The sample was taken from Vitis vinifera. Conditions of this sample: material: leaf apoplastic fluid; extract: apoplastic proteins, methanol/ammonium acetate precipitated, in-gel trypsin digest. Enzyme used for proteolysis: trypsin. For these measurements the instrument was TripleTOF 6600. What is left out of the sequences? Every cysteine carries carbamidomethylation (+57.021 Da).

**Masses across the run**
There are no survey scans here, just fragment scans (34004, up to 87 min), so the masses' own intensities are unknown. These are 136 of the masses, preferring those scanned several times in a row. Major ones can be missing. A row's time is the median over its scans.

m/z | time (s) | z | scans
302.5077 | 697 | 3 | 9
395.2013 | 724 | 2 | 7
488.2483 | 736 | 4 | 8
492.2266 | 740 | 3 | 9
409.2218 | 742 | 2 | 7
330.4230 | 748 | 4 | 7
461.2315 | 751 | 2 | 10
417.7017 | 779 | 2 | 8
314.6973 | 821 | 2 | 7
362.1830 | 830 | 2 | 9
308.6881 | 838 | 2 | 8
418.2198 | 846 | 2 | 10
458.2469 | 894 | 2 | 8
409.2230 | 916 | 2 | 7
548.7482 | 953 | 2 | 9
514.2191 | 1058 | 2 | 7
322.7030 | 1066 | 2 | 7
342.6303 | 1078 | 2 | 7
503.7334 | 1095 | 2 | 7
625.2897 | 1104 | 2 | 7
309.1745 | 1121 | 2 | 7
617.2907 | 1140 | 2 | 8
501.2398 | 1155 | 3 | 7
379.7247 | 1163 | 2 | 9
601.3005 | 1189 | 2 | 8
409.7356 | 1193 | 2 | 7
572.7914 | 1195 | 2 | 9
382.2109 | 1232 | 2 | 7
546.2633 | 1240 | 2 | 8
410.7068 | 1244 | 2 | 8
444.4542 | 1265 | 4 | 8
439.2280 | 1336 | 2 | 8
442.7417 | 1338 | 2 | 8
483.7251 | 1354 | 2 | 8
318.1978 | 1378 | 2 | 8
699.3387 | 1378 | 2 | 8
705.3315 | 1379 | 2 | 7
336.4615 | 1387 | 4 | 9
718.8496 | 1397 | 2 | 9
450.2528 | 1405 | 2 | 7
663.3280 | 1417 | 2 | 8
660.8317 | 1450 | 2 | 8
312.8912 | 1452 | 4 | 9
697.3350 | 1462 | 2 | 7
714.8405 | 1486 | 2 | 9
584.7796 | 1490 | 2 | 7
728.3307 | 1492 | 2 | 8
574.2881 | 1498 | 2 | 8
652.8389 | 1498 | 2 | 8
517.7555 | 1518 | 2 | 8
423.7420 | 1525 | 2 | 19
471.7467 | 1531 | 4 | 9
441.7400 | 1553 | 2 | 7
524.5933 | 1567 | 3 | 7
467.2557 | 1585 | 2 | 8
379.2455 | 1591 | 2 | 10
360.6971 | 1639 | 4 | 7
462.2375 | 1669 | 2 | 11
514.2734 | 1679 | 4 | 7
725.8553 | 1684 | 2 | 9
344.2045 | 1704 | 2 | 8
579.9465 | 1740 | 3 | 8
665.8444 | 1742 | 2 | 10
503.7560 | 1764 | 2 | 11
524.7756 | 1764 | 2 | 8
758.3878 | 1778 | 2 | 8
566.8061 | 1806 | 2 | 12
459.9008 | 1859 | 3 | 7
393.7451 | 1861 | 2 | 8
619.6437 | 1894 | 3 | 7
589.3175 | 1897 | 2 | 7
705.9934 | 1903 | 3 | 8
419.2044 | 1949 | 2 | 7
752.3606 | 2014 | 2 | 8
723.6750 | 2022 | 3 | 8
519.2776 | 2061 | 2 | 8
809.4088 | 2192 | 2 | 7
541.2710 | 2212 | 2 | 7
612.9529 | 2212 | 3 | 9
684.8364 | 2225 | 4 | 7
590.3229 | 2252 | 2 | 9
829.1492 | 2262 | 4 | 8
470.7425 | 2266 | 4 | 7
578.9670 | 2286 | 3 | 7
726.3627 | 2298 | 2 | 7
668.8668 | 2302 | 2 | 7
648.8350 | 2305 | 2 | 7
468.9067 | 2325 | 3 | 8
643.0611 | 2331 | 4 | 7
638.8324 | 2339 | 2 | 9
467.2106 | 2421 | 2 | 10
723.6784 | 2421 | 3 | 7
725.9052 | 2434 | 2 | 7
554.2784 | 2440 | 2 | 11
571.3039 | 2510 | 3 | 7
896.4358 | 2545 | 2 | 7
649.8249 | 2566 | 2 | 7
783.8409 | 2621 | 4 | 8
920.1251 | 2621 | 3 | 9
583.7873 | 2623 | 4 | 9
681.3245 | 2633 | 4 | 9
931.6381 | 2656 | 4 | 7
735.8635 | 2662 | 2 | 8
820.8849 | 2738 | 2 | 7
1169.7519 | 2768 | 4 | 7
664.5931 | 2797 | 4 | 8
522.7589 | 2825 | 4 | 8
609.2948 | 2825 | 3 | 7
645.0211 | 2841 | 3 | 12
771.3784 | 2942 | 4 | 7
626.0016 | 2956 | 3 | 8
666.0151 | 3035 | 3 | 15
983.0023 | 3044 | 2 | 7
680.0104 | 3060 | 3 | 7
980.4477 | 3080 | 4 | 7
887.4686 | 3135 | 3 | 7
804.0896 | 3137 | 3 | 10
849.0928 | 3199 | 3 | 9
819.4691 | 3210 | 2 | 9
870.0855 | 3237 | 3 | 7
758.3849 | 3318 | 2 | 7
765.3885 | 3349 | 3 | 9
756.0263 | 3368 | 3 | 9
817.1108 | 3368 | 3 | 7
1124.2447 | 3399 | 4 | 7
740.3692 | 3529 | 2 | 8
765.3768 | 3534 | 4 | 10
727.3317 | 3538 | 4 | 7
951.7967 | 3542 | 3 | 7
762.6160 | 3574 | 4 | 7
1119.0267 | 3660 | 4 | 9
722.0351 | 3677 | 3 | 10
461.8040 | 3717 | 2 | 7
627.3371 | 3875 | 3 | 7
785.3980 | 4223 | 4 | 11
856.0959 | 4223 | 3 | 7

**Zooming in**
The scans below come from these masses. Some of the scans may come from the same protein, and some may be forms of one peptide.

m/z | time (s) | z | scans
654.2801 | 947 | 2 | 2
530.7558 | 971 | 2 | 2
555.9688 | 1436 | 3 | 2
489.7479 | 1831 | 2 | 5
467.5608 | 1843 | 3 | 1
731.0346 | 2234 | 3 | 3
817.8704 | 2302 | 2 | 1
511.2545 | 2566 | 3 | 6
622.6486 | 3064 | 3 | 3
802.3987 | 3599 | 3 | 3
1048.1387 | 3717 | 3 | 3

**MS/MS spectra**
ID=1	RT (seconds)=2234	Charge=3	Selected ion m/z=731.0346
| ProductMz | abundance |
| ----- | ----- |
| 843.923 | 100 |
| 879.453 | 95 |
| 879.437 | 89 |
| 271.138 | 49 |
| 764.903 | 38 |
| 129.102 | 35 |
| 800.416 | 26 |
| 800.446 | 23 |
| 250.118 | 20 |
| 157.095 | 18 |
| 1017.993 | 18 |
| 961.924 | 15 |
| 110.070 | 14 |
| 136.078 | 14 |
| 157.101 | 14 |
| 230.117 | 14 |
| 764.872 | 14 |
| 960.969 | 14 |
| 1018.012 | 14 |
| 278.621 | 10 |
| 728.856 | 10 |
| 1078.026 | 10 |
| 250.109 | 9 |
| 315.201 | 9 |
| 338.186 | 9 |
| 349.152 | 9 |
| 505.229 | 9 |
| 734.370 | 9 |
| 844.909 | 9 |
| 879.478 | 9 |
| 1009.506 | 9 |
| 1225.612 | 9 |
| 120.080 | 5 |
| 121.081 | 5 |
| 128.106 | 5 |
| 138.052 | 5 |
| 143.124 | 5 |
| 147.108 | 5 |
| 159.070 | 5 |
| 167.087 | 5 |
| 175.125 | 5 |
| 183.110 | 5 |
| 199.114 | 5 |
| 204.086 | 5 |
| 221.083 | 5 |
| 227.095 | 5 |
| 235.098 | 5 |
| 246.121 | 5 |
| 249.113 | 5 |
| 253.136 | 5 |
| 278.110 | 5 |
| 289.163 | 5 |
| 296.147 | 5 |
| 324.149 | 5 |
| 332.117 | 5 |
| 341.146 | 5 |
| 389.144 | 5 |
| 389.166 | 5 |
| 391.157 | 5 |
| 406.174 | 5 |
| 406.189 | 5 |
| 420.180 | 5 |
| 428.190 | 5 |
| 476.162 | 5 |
Likeliest peptide: GVNYASAAAGIRDETGQQLGGR
Estimated confidence: strong
Could also be: none found
Protein: GDSL esterase/lipase (VvCHDp000872_3, A0A438H3V2)
Peak identities:
| m/z | ion |
|---|---|
| 175.125 | y1 |
| 289.163 | y3 |
| 764.903 | y15 2+ |
| 800.416 | y16 2+ |
| 843.923 | y17 2+ |
| 879.453 | y18 2+ |
| 960.969 | y19 2+ |
| 1017.993 | y20 2+ |
| 157.095 | b2 |
| 271.138 | b3 |
| 505.229 | b5 |
| 734.370 | b8 |
| 1009.506 | y20-NH3 2+ |
| 253.136 | b3-H2O |
| 129.102 | a2 |
| 230.117 | internal-ASA |
| 250.118 | internal-NY-CO |
| 278.110 | internal-NY |
| 349.152 | internal-NYA |
| 136.078 | imm(Y) |

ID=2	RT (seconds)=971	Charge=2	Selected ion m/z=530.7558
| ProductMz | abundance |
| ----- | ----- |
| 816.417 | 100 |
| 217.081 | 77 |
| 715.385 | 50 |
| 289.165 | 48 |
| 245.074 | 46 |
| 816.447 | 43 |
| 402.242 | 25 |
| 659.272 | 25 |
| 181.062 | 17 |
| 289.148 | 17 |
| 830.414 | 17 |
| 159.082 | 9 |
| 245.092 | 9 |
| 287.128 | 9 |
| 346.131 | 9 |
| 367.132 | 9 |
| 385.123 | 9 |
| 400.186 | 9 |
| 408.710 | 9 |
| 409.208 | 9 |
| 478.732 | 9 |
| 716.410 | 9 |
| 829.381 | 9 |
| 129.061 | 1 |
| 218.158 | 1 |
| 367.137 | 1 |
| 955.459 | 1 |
Likeliest peptide: DETGQQLGGR
Estimated confidence: very strong
Could also be: none found
Protein: GDSL esterase/lipase (VvCHDp000872_3, A0A438H3V2)
Peak identities:
| m/z | ion |
|---|---|
| 289.165 | y3 |
| 402.242 | y4 |
| 715.385 | y7 |
| 816.447 | y8 |
| 408.710 | y8 2+ |
| 245.074 | b2 |
| 346.131 | b3 |
| 659.272 | b6 |
| 829.381 | b8 |
| 385.123 | b4-H2O |
| 217.081 | a2 |
| 159.082 | internal-TG |
| 409.208 | y8 2+ 13C |

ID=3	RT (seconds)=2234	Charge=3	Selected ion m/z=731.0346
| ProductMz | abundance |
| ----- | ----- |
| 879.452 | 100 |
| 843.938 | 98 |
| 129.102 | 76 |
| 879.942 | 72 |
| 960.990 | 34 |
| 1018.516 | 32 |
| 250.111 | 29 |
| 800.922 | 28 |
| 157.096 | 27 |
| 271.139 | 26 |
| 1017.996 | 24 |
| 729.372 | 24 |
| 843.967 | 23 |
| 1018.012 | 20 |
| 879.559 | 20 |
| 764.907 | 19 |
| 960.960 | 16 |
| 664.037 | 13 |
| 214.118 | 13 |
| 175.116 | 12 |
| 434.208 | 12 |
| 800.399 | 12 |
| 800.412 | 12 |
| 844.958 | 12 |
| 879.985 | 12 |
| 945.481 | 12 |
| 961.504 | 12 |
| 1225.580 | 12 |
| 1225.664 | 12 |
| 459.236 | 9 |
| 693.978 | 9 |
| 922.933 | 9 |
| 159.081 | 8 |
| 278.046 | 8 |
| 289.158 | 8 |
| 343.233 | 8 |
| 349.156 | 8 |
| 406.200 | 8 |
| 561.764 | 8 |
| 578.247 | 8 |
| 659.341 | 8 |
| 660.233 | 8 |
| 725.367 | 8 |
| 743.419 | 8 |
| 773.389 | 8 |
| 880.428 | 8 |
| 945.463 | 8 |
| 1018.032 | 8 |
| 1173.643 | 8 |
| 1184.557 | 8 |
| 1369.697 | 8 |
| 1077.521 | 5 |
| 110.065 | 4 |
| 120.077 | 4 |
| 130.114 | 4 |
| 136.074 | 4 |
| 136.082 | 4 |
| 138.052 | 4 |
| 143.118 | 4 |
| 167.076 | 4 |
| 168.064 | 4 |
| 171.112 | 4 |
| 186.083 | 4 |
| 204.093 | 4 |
Same precursor as scan 1 and at about the same time. The peaks in common include that scan's b3, y3, y15 2+, y16 2+, y17 2+, y18 2+, y19 2+ and y20 2+.
Likeliest peptide: GVNYASAAAGIRDETGQQLGGR
Estimated confidence: strong
Could also be: none found
Protein: GDSL esterase/lipase (VvCHDp000872_3, A0A438H3V2)
Peak identities:
| m/z | ion |
|---|---|
| 175.116 | y1 |
| 289.158 | y3 |
| 945.481 | y9 |
| 729.372 | y14 2+ |
| 764.907 | y15 2+ |
| 800.412 | y16 2+ |
| 843.938 | y17 2+ |
| 879.452 | y18 2+ |
| 960.990 | y19 2+ |
| 1017.996 | y20 2+ |
| 157.096 | b2 |
| 271.139 | b3 |
| 434.208 | b4 |
| 1369.697 | y13-NH3 |
| 129.102 | a2 |
| 725.367 | precursor-NH3 3+ |
| 143.118 | internal-GI-CO |
| 171.112 | internal-GI |
| 186.083 | internal-GQ |
| 214.118 | internal-VN |
| 349.156 | internal-NYA |
| 136.074 | imm(Y) |
| 879.942 | y18 2+ 13C |
| 961.504 | y19 2+ 13C |

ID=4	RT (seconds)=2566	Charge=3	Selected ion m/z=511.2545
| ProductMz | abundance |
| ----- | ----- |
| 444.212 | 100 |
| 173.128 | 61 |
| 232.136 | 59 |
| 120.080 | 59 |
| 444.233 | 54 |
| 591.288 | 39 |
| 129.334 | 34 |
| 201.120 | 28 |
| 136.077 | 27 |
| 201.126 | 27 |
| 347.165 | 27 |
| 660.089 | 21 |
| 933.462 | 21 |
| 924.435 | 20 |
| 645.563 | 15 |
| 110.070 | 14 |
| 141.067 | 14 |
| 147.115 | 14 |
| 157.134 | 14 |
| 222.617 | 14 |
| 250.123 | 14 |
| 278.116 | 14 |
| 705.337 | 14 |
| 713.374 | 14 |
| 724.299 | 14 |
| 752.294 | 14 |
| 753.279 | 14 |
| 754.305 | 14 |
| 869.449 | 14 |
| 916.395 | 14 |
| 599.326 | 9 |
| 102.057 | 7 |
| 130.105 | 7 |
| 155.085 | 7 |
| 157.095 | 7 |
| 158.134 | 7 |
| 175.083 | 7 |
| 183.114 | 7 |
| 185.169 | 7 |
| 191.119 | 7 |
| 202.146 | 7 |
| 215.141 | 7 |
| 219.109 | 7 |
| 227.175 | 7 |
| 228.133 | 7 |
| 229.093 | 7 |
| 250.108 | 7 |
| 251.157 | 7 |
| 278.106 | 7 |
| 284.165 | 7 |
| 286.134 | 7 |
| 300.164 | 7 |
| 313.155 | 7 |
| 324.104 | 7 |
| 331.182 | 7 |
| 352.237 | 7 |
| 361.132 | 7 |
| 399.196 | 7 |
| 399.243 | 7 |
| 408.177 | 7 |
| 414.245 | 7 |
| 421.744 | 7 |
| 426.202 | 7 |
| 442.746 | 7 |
Likeliest peptide: SLVGELNNNFPDGR
Estimated confidence: very strong
Could also be: none found
Protein: GDSL esterase/lipase (VvCHDp000872_3, A0A438H3V2)
Peak identities:
| m/z | ion |
|---|---|
| 232.136 | y2 |
| 347.165 | y3 |
| 444.212 | y4 |
| 222.617 | y4 2+ |
| 591.288 | y5 |
| 705.337 | y6 |
| 201.126 | b2 |
| 599.326 | b6 |
| 713.374 | b7 |
| 426.202 | y4-H2O |
| 916.395 | y8-NH3 |
| 183.114 | b2-H2O |
| 924.435 | b9-NH3 |
| 173.128 | a2 |
| 157.095 | internal-VG |
| 228.133 | internal-LN |
| 229.093 | internal-NN |
| 286.134 | internal-VGE |
| 102.057 | imm(E) |
| 120.080 | imm(F) |

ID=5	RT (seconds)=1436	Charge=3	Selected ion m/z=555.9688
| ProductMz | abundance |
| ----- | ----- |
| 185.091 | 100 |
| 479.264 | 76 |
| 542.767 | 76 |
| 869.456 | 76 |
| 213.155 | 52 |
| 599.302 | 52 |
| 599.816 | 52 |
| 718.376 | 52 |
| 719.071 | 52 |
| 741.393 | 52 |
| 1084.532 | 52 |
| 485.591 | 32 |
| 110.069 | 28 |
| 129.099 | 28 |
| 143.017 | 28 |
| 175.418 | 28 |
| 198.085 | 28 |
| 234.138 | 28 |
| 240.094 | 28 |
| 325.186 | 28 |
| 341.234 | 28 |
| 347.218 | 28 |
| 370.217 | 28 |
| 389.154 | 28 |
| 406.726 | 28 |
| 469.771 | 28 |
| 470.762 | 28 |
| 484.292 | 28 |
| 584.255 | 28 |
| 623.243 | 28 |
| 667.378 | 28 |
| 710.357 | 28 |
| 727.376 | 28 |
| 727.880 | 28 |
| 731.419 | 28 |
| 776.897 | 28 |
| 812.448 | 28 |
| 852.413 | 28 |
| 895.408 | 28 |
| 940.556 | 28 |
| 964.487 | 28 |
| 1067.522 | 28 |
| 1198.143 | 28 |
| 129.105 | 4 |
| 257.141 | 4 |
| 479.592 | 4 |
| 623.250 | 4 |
Likeliest peptide: LVQQLGSAGAQEHLSK
Estimated confidence: very strong
Could also be: none found
Protein: GDSL esterase/lipase (VvCHDh000442_1, A0A438DY47)
Peak identities:
| m/z | ion |
|---|---|
| 234.138 | y2 |
| 347.218 | y3 |
| 484.292 | y4 |
| 741.393 | y6 |
| 812.448 | y7 |
| 406.726 | y7 2+ |
| 869.456 | y8 |
| 470.762 | y9 2+ |
| 1084.532 | y11 |
| 542.767 | y11 2+ |
| 599.302 | y12 2+ |
| 727.376 | y14 2+ |
| 776.897 | y15 2+ |
| 213.155 | b2 |
| 129.105 | y1-H2O |
| 852.413 | y8-NH3 |
| 1067.522 | y11-NH3 |
| 718.376 | y14-H2O 2+ |
| 110.069 | imm(H) |
| 727.880 | y14 2+ 13C |

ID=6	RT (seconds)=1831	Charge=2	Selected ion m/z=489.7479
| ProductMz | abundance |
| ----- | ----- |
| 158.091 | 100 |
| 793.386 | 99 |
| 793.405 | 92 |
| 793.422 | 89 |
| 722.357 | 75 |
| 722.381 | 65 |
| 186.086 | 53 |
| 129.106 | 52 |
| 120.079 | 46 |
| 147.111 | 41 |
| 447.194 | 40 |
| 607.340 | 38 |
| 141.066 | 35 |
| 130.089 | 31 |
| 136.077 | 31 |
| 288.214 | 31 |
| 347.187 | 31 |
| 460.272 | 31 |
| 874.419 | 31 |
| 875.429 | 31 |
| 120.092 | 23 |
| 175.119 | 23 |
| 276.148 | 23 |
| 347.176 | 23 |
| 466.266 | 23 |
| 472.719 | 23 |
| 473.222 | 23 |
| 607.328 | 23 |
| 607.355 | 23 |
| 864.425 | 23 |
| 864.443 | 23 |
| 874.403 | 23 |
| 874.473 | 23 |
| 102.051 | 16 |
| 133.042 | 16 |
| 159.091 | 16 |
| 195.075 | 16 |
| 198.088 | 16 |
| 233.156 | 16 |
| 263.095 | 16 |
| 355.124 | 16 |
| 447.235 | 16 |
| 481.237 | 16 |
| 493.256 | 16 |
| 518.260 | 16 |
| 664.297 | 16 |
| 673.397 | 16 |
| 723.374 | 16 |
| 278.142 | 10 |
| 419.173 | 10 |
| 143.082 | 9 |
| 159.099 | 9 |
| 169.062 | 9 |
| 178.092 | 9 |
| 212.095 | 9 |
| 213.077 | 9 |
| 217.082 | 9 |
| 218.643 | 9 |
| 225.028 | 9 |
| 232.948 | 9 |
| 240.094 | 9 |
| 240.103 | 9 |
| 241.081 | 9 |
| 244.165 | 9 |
Likeliest peptide: NAADFLAEK
Estimated confidence: very strong
Could also be: none found
Protein: GDSL esterase/lipase (VvCHDh000442_1, A0A438DY47)
Peak identities:
| m/z | ion |
|---|---|
| 147.111 | y1 |
| 276.148 | y2 |
| 347.187 | y3 |
| 460.272 | y4 |
| 607.340 | y5 |
| 722.381 | y6 |
| 793.405 | y7 |
| 864.443 | y8 |
| 186.086 | b2 |
| 130.089 | y1-NH3 |
| 169.062 | b2-NH3 |
| 240.094 | b3-NH3 |
| 355.124 | b4-NH3 |
| 158.091 | a2 |
| 481.237 | precursor-NH3 2+ |
| 102.051 | imm(E) |
| 120.079 | imm(F) |
| 159.091 | a2 13C |
| 723.374 | y6 13C |

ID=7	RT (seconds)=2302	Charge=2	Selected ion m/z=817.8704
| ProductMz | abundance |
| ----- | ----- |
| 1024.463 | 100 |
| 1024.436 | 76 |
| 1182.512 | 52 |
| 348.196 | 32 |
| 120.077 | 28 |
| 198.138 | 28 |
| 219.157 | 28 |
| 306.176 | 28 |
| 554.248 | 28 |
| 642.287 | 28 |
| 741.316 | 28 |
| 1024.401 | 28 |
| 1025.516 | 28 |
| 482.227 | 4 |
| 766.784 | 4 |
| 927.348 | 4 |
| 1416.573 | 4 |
Likeliest peptide: FASFGTPEGVCGSYR
Estimated confidence: strong
Could also be: none found
Protein: Beta-galactosidase (BGAL1_1, A0A438K7M7)
Peak identities:
| m/z | ion |
|---|---|
| 482.227 | y4 |
| 642.287 | y5 |
| 741.316 | y6 |
| 1024.463 | y9 |
| 1182.512 | y11 |
| 1416.573 | y13 |
| 554.248 | y10-H2O 2+ |
| 120.077 | a1 |

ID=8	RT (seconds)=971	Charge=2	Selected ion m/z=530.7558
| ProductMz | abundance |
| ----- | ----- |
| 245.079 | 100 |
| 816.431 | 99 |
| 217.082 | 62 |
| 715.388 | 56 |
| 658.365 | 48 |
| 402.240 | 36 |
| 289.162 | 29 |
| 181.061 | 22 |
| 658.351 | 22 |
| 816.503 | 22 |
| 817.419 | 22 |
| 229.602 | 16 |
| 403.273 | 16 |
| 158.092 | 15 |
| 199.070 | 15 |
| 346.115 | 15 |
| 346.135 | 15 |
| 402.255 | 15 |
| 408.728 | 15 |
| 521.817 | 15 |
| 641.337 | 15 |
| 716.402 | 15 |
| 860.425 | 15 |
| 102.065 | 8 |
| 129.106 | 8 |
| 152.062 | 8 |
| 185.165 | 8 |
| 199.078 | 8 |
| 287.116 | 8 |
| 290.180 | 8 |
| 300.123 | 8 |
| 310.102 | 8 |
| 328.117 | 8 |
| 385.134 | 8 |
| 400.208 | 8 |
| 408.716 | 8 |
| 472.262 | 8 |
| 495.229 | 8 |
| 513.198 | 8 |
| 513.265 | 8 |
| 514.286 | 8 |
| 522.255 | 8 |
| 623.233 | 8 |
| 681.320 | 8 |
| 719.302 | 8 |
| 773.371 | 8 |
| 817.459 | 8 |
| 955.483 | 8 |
The same precursor as scan 2 and at about the same time. The peaks in common include scan 2's b2, y3, y4, y7, y8 and y8 2+.
Likeliest peptide: DETGQQLGGR
Estimated confidence: very strong
Could also be: none found
Protein: GDSL esterase/lipase (VvCHDp000872_3, A0A438H3V2)
Peak identities:
| m/z | ion |
|---|---|
| 289.162 | y3 |
| 402.240 | y4 |
| 658.365 | y6 |
| 715.388 | y7 |
| 816.431 | y8 |
| 408.716 | y8 2+ |
| 245.079 | b2 |
| 346.115 | b3 |
| 158.092 | y1-NH3 |
| 513.265 | y5-NH3 |
| 641.337 | y6-NH3 |
| 400.208 | y8-NH3 2+ |
| 328.117 | b3-H2O |
| 385.134 | b4-H2O |
| 513.198 | b5-H2O |
| 217.082 | a2 |
| 522.255 | precursor-NH3 2+ |
| 716.402 | y7 13C |

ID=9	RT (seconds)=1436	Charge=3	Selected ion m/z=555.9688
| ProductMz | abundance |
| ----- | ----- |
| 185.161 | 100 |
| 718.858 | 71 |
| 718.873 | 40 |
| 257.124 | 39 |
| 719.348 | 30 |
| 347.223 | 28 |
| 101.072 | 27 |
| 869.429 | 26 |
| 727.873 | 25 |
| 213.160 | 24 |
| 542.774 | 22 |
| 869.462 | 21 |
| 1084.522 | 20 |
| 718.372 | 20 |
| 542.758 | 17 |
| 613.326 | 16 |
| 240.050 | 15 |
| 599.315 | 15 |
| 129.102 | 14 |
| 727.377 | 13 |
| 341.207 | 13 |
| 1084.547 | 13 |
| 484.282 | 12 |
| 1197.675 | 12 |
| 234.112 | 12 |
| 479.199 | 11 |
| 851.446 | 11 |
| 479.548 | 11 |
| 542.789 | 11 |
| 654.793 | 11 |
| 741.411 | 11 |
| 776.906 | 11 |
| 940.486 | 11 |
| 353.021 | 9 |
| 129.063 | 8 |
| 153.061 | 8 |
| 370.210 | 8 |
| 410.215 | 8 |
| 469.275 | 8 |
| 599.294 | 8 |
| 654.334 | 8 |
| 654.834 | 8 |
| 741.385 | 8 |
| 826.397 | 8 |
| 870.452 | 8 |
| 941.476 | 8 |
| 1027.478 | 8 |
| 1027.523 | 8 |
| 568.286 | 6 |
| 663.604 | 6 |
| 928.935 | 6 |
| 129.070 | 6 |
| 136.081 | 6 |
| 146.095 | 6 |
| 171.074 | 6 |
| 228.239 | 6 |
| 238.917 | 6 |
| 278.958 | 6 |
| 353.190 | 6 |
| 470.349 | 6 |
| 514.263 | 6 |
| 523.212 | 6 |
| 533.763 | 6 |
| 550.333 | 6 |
Same precursor as scan 5 and at about the same time. The peaks in common include that scan's y4, y6, y8, y11, y11 2+, y12 2+, y14 2+ and y15 2+.
Likeliest peptide: LVQQLGSAGAQEHLSK
Estimated confidence: very strong
Could also be: none found
Protein: GDSL esterase/lipase (VvCHDh000442_1, A0A438DY47)
Peak identities:
| m/z | ion |
|---|---|
| 347.223 | y3 |
| 484.282 | y4 |
| 613.326 | y5 |
| 741.385 | y6 |
| 869.462 | y8 |
| 940.486 | y9 |
| 1027.523 | y10 |
| 514.263 | y10 2+ |
| 1084.547 | y11 |
| 542.774 | y11 2+ |
| 599.315 | y12 2+ |
| 727.377 | y14 2+ |
| 776.906 | y15 2+ |
| 213.160 | b2 |
| 341.207 | b3 |
| 469.275 | b4 |
| 129.102 | y1-H2O |
| 851.446 | y8-H2O |
| 533.763 | y11-H2O 2+ |
| 654.334 | y13-H2O 2+ |
| 654.834 | y13-NH3 2+ |
| 718.372 | y14-H2O 2+ |
| 718.858 | y14-NH3 2+ |
| 185.161 | a2 |
| 129.063 | internal-AG |
| 257.124 | internal-QQ |
| 370.210 | internal-QQL |
| 101.072 | imm(Q) |
| 719.348 | y14-NH3 2+ 13C |
| 870.452 | y8 13C |
| 941.476 | y9 13C |

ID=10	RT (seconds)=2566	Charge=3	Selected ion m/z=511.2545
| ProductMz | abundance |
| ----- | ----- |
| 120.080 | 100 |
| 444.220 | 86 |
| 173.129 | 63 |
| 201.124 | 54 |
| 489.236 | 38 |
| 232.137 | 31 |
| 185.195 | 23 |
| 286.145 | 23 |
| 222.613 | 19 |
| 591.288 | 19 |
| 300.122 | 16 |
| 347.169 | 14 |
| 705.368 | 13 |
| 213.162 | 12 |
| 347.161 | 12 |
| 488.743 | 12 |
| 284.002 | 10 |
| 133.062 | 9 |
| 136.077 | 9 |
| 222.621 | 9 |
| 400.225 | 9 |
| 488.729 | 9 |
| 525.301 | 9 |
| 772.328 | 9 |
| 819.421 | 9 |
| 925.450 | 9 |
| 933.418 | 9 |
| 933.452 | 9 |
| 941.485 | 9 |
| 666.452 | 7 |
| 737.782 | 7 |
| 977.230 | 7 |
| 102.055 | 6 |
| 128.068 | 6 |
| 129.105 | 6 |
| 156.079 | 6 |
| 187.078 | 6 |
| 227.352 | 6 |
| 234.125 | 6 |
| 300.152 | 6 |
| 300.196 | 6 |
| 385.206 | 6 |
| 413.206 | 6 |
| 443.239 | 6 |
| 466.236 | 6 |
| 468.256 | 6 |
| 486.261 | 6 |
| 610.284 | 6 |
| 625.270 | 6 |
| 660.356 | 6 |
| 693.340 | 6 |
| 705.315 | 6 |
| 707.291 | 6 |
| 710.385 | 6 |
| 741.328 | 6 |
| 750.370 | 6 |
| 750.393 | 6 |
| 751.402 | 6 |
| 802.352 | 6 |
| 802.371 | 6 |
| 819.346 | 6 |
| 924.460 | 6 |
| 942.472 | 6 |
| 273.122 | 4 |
The same precursor as scan 4 and at about the same time. Shared peaks include scan 4's b2, y2, y3, y4, y4 2+ and y5.
Likeliest peptide: SLVGELNNNFPDGR
Estimated confidence: very strong
Could also be: none found
Protein: GDSL esterase/lipase (VvCHDp000872_3, A0A438H3V2)
Peak identities:
| m/z | ion |
|---|---|
| 232.137 | y2 |
| 347.169 | y3 |
| 444.220 | y4 |
| 222.613 | y4 2+ |
| 591.288 | y5 |
| 705.315 | y6 |
| 819.346 | y7 |
| 933.418 | y8 |
| 201.124 | b2 |
| 300.196 | b3 |
| 486.261 | b5 |
| 941.485 | b9 |
| 802.352 | y7-NH3 |
| 468.256 | b5-H2O |
| 924.460 | b9-NH3 |
| 173.129 | a2 |
| 213.162 | internal-LV |
| 286.145 | internal-VGE |
| 300.152 | internal-GEL |
| 102.055 | imm(E) |
| 120.080 | imm(F) |

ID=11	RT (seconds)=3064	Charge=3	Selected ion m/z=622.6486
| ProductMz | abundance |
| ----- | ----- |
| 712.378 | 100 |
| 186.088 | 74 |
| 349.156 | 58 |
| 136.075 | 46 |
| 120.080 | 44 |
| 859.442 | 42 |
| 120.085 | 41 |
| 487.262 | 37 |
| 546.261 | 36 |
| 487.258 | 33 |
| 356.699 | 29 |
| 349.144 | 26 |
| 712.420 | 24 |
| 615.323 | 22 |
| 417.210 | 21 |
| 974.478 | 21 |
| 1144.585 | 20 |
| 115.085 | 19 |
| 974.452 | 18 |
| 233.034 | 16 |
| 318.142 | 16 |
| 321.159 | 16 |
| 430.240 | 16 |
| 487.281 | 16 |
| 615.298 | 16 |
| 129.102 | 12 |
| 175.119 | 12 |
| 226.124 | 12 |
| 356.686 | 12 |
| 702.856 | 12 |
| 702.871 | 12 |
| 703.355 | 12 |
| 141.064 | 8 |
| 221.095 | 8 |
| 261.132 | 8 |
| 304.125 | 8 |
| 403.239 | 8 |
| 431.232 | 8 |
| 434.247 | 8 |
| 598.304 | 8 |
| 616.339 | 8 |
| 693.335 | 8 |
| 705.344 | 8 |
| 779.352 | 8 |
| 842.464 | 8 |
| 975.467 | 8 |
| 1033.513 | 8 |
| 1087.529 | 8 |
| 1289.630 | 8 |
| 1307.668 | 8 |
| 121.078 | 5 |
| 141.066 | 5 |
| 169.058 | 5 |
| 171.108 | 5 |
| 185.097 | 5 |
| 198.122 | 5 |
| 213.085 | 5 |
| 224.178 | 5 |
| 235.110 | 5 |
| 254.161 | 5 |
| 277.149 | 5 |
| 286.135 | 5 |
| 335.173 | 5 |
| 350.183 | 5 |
Likeliest peptide: ANYLPYGIDFPQGPTGR
Estimated confidence: very strong
Could also be: none found
Protein: GDSL esterase/lipase (VvCHDp000872_3, A0A438H3V2)
Peak identities:
| m/z | ion |
|---|---|
| 175.119 | y1 |
| 430.240 | y4 |
| 487.262 | y5 |
| 615.323 | y6 |
| 712.378 | y7 |
| 356.686 | y7 2+ |
| 859.442 | y8 |
| 974.478 | y9 |
| 1087.529 | y10 |
| 1144.585 | y11 |
| 1307.668 | y12 |
| 702.856 | y13 2+ |
| 186.088 | b2 |
| 349.156 | b3 |
| 779.352 | b7 |
| 598.304 | y6-NH3 |
| 1289.630 | y12-H2O |
| 169.058 | b2-NH3 |
| 705.344 | b6-NH3 |
| 321.159 | a3 |
| 221.095 | internal-YG |
| 318.142 | internal-PYG |
| 431.232 | internal-LPYG |
| 546.261 | internal-PYGID |
| 693.335 | internal-PYGIDF |
| 120.080 | imm(F) |
| 136.075 | imm(Y) |
| 703.355 | y13 2+ 13C |
| 975.467 | y9 13C |

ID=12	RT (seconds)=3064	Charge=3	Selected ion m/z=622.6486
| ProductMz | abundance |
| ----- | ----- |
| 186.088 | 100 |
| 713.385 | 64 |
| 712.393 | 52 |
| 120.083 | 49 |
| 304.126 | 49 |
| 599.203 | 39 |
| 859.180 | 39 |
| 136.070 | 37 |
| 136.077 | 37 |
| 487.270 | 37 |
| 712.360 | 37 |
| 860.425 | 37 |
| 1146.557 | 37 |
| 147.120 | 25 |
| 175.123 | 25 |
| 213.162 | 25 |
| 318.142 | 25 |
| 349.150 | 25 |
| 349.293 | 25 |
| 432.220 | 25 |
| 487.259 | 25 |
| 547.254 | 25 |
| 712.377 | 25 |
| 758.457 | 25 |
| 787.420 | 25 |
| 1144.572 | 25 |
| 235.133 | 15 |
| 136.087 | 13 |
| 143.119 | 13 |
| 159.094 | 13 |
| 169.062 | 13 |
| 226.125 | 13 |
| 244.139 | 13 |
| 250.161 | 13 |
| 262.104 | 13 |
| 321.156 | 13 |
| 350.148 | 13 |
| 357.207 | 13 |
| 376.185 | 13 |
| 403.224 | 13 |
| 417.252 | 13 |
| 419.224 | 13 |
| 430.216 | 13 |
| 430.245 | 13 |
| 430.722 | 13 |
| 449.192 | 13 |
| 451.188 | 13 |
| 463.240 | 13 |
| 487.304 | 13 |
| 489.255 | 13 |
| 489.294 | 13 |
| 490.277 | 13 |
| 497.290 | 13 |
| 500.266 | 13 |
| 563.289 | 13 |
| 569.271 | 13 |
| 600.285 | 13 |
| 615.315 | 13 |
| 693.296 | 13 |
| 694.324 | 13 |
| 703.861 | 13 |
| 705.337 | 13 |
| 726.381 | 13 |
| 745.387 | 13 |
The same precursor as scan 11 and at about the same time. Shared peaks include that scan's b2, b3, y1, y4, y5, y6, y7 and y11.
Likeliest peptide: ANYLPYGIDFPQGPTGR
Estimated confidence: very strong
Could also be: none found
Protein: GDSL esterase/lipase (VvCHDp000872_3, A0A438H3V2)
Peak identities:
| m/z | ion |
|---|---|
| 175.123 | y1 |
| 430.245 | y4 |
| 487.259 | y5 |
| 244.139 | y5 2+ |
| 615.315 | y6 |
| 712.377 | y7 |
| 430.216 | y8 2+ |
| 1144.572 | y11 |
| 186.088 | b2 |
| 349.150 | b3 |
| 235.133 | y5-H2O 2+ |
| 694.324 | y13-NH3 2+ |
| 169.062 | b2-NH3 |
| 705.337 | b6-NH3 |
| 321.156 | a3 |
| 318.142 | internal-PYG |
| 376.185 | internal-IDF |
| 120.083 | imm(F) |
| 136.077 | imm(Y) |
| 350.148 | b3 13C |
| 430.722 | y8 2+ 13C |

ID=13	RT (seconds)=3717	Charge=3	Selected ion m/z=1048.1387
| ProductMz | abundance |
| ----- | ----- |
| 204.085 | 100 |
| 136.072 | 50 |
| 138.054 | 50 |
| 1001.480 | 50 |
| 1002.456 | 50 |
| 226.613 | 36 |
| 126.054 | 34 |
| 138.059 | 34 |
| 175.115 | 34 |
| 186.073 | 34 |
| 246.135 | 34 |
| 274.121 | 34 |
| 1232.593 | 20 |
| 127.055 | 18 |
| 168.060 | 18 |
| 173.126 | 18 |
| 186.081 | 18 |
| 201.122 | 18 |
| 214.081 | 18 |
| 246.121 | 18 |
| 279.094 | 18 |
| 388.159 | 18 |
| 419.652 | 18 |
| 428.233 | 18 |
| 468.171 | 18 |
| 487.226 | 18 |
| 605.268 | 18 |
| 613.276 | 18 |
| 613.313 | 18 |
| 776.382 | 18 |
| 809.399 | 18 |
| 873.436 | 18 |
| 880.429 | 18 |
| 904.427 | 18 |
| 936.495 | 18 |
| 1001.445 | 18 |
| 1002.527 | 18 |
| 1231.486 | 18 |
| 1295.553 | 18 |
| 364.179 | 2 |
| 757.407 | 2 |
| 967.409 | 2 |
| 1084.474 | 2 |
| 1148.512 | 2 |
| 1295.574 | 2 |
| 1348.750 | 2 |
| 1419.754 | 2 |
Likeliest peptide: CIYSLGLGSNDYLNNYFM[+15.9949]PQYYSTSR
Estimated confidence: strong
Could also be: none found
Protein: GDSL esterase/lipase (VvCHDp000872_3, A0A438H3V2)
Peak identities:
| m/z | ion |
|---|---|
| 175.115 | y1 |
| 613.276 | y5 |
| 776.382 | y6 |
| 904.427 | y7 |
| 1001.480 | y8 |
| 1148.512 | y9 |
| 1295.574 | y10 |
| 274.121 | b2 |
| 246.121 | a2 |

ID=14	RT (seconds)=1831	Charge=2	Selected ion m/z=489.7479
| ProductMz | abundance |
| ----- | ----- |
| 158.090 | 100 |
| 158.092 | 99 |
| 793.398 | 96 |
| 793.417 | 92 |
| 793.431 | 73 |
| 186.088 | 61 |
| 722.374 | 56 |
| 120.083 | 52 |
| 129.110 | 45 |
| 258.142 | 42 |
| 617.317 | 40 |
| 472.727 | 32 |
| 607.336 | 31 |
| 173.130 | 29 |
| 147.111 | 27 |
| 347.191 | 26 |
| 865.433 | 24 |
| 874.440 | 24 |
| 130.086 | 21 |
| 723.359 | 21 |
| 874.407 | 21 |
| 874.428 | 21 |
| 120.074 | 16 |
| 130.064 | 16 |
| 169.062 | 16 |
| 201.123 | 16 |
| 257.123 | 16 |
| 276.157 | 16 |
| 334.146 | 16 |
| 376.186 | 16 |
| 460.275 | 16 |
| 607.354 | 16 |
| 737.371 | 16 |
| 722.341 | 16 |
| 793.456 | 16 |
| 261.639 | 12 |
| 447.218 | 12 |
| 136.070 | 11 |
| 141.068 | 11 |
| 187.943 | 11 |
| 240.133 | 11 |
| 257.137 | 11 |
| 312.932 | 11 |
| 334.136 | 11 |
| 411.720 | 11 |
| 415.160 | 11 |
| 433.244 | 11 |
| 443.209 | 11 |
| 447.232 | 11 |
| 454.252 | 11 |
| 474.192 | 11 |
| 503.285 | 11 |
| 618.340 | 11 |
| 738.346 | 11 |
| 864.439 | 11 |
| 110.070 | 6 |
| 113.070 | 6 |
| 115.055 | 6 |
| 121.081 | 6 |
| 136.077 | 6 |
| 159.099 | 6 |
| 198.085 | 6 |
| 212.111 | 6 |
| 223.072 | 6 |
The same precursor as scan 6 and at about the same time. The peaks in common include that scan's b2, y1, y3, y4, y5, y6, y7 and y8.
Likeliest peptide: NAADFLAEK
Estimated confidence: very strong
Could also be: none found
Protein: GDSL esterase/lipase (VvCHDh000442_1, A0A438DY47)
Peak identities:
| m/z | ion |
|---|---|
| 147.111 | y1 |
| 276.157 | y2 |
| 347.191 | y3 |
| 460.275 | y4 |
| 607.336 | y5 |
| 722.374 | y6 |
| 793.417 | y7 |
| 864.439 | y8 |
| 186.088 | b2 |
| 257.123 | b3 |
| 130.086 | y1-NH3 |
| 258.142 | y2-H2O |
| 169.062 | b2-NH3 |
| 158.092 | a2 |
| 334.136 | internal-ADF |
| 376.186 | internal-DFL |
| 447.218 | internal-ADFL |
| 120.083 | imm(F) |

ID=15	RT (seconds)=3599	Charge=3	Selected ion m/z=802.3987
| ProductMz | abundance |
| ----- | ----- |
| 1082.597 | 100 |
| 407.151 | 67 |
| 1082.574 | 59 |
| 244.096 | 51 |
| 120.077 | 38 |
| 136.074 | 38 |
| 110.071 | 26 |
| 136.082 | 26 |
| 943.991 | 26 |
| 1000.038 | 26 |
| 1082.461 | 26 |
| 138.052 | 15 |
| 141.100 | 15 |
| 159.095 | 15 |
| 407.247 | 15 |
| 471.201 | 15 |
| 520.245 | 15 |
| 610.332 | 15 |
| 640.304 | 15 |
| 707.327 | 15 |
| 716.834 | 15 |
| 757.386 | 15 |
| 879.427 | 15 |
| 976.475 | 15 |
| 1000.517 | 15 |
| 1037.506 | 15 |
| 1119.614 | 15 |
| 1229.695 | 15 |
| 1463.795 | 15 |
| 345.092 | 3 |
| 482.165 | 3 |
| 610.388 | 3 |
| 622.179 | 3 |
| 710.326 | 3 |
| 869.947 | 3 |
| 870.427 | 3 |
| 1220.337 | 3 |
Likeliest peptide: NEYLFWDAFHPGEAANVVIGR
Estimated confidence: strong
Could also be: none found
Protein: GDSL esterase/lipase (VvCHDp000872_3, A0A438H3V2)
Peak identities:
| m/z | ion |
|---|---|
| 1082.597 | y11 |
| 610.332 | y12 2+ |
| 869.947 | y16 2+ |
| 1000.038 | y18 2+ |
| 244.096 | b2 |
| 407.151 | b3 |
| 520.245 | b4 |
| 471.201 | internal-DAFH |
| 110.071 | imm(H) |
| 136.074 | imm(Y) |
| 159.095 | imm(W) |

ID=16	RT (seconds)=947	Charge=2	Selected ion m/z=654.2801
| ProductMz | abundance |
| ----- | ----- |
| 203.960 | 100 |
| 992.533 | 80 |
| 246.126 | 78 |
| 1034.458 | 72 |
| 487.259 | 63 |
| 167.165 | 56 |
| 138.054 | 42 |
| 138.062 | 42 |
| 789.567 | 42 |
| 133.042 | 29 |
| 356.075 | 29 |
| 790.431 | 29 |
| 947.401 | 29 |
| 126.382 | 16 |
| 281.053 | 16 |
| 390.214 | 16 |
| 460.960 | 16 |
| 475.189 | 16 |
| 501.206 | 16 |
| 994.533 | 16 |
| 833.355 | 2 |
Likeliest peptide: CLSNCGEPSQR
Estimated confidence: very strong
Could also be: none found
Protein: Beta-galactosidase (BGAL1_1, A0A438K7M7)
Peak identities:
| m/z | ion |
|---|---|
| 390.214 | y3 |
| 487.259 | y4 |
| 833.355 | y7 |
| 947.401 | y8 |
| 1034.458 | y9 |
| 475.189 | b4 |
| 133.042 | a1 |
| 246.126 | a2 |

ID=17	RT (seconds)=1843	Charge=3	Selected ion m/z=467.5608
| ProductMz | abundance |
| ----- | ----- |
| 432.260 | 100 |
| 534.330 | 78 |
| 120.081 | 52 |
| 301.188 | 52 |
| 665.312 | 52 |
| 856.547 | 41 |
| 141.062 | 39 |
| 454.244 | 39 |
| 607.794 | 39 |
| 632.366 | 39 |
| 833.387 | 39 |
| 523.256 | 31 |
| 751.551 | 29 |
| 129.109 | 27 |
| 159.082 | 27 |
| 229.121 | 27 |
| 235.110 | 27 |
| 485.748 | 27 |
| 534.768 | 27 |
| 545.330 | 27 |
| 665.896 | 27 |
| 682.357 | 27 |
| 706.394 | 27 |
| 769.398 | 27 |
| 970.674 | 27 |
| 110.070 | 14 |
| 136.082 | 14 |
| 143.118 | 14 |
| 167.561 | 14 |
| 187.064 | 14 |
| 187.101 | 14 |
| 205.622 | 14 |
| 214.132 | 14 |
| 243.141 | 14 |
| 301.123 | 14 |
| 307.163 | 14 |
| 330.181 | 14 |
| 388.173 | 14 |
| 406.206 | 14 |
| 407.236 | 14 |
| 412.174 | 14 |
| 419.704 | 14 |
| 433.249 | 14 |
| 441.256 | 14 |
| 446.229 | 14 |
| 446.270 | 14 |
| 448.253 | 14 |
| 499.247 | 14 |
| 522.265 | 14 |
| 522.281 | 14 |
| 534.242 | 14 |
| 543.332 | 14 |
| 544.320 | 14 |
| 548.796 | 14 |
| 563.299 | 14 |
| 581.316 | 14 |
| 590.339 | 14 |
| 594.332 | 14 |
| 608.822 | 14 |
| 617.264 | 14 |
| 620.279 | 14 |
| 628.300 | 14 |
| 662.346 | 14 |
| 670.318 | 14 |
Likeliest peptide: ADFPHNGVDFPGK
Estimated confidence: very strong
Could also be: none found
Protein: GDSL esterase/lipase (VvCHDh000442_1, A0A438DY47)
Peak identities:
| m/z | ion |
|---|---|
| 301.188 | y3 |
| 448.253 | y4 |
| 563.299 | y5 |
| 662.346 | y6 |
| 833.387 | y8 |
| 485.748 | y9 2+ |
| 607.794 | y11 2+ |
| 665.312 | y12 2+ |
| 187.064 | b2 |
| 419.704 | b8 2+ |
| 187.101 | y2-NH3 |
| 159.082 | a2 |
| 620.279 | internal-PHNGVD |
| 110.070 | imm(H) |
| 120.081 | imm(F) |

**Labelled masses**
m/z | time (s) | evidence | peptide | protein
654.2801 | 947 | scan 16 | CLSNCGEPSQR | Beta-galactosidase (A0A438K7M7)
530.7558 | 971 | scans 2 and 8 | DETGQQLGGR | GDSL esterase/lipase (A0A438H3V2)
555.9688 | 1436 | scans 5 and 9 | LVQQLGSAGAQEHLSK | GDSL esterase/lipase (A0A438DY47)
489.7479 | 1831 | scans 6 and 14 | NAADFLAEK | GDSL esterase/lipase (A0A438DY47)
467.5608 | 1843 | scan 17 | ADFPHNGVDFPGK | GDSL esterase/lipase (A0A438DY47)
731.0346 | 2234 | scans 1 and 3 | GVNYASAAAGIRDETGQQLGGR | GDSL esterase/lipase (A0A438H3V2)
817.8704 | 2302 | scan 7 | FASFGTPEGVCGSYR | Beta-galactosidase (A0A438K7M7)
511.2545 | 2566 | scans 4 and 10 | SLVGELNNNFPDGR | GDSL esterase/lipase (A0A438H3V2)
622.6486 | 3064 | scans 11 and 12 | ANYLPYGIDFPQGPTGR | GDSL esterase/lipase (A0A438H3V2)
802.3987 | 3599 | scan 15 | NEYLFWDAFHPGEAANVVIGR | GDSL esterase/lipase (A0A438H3V2)
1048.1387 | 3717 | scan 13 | CIYSLGLGSNDYLNNYFM[+15.9949]PQYYSTSR | GDSL esterase/lipase (A0A438H3V2)

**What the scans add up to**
- Scans 1, 2, 3, 4, 8, 10, 11, 12, 13 and 15: 6 peptides of GDSL esterase/lipase (VvCHDp000872_3, A0A438H3V2). These scans cover residues 55-71, 126-147, 181-206, 278-291 and 343-363 of its 385 residues.
- Scans 5, 6, 9, 14 and 17: 3 peptides of GDSL esterase/lipase (VvCHDh000442_1, A0A438DY47). These scans cover residues 78-90, 101-109 and 173-188 of its 388 residues.
- Scans 7 and 16: 2 peptides of Beta-galactosidase (BGAL1_1, A0A438K7M7). These scans cover residues 691-701 and 785-799 of its 850 residues.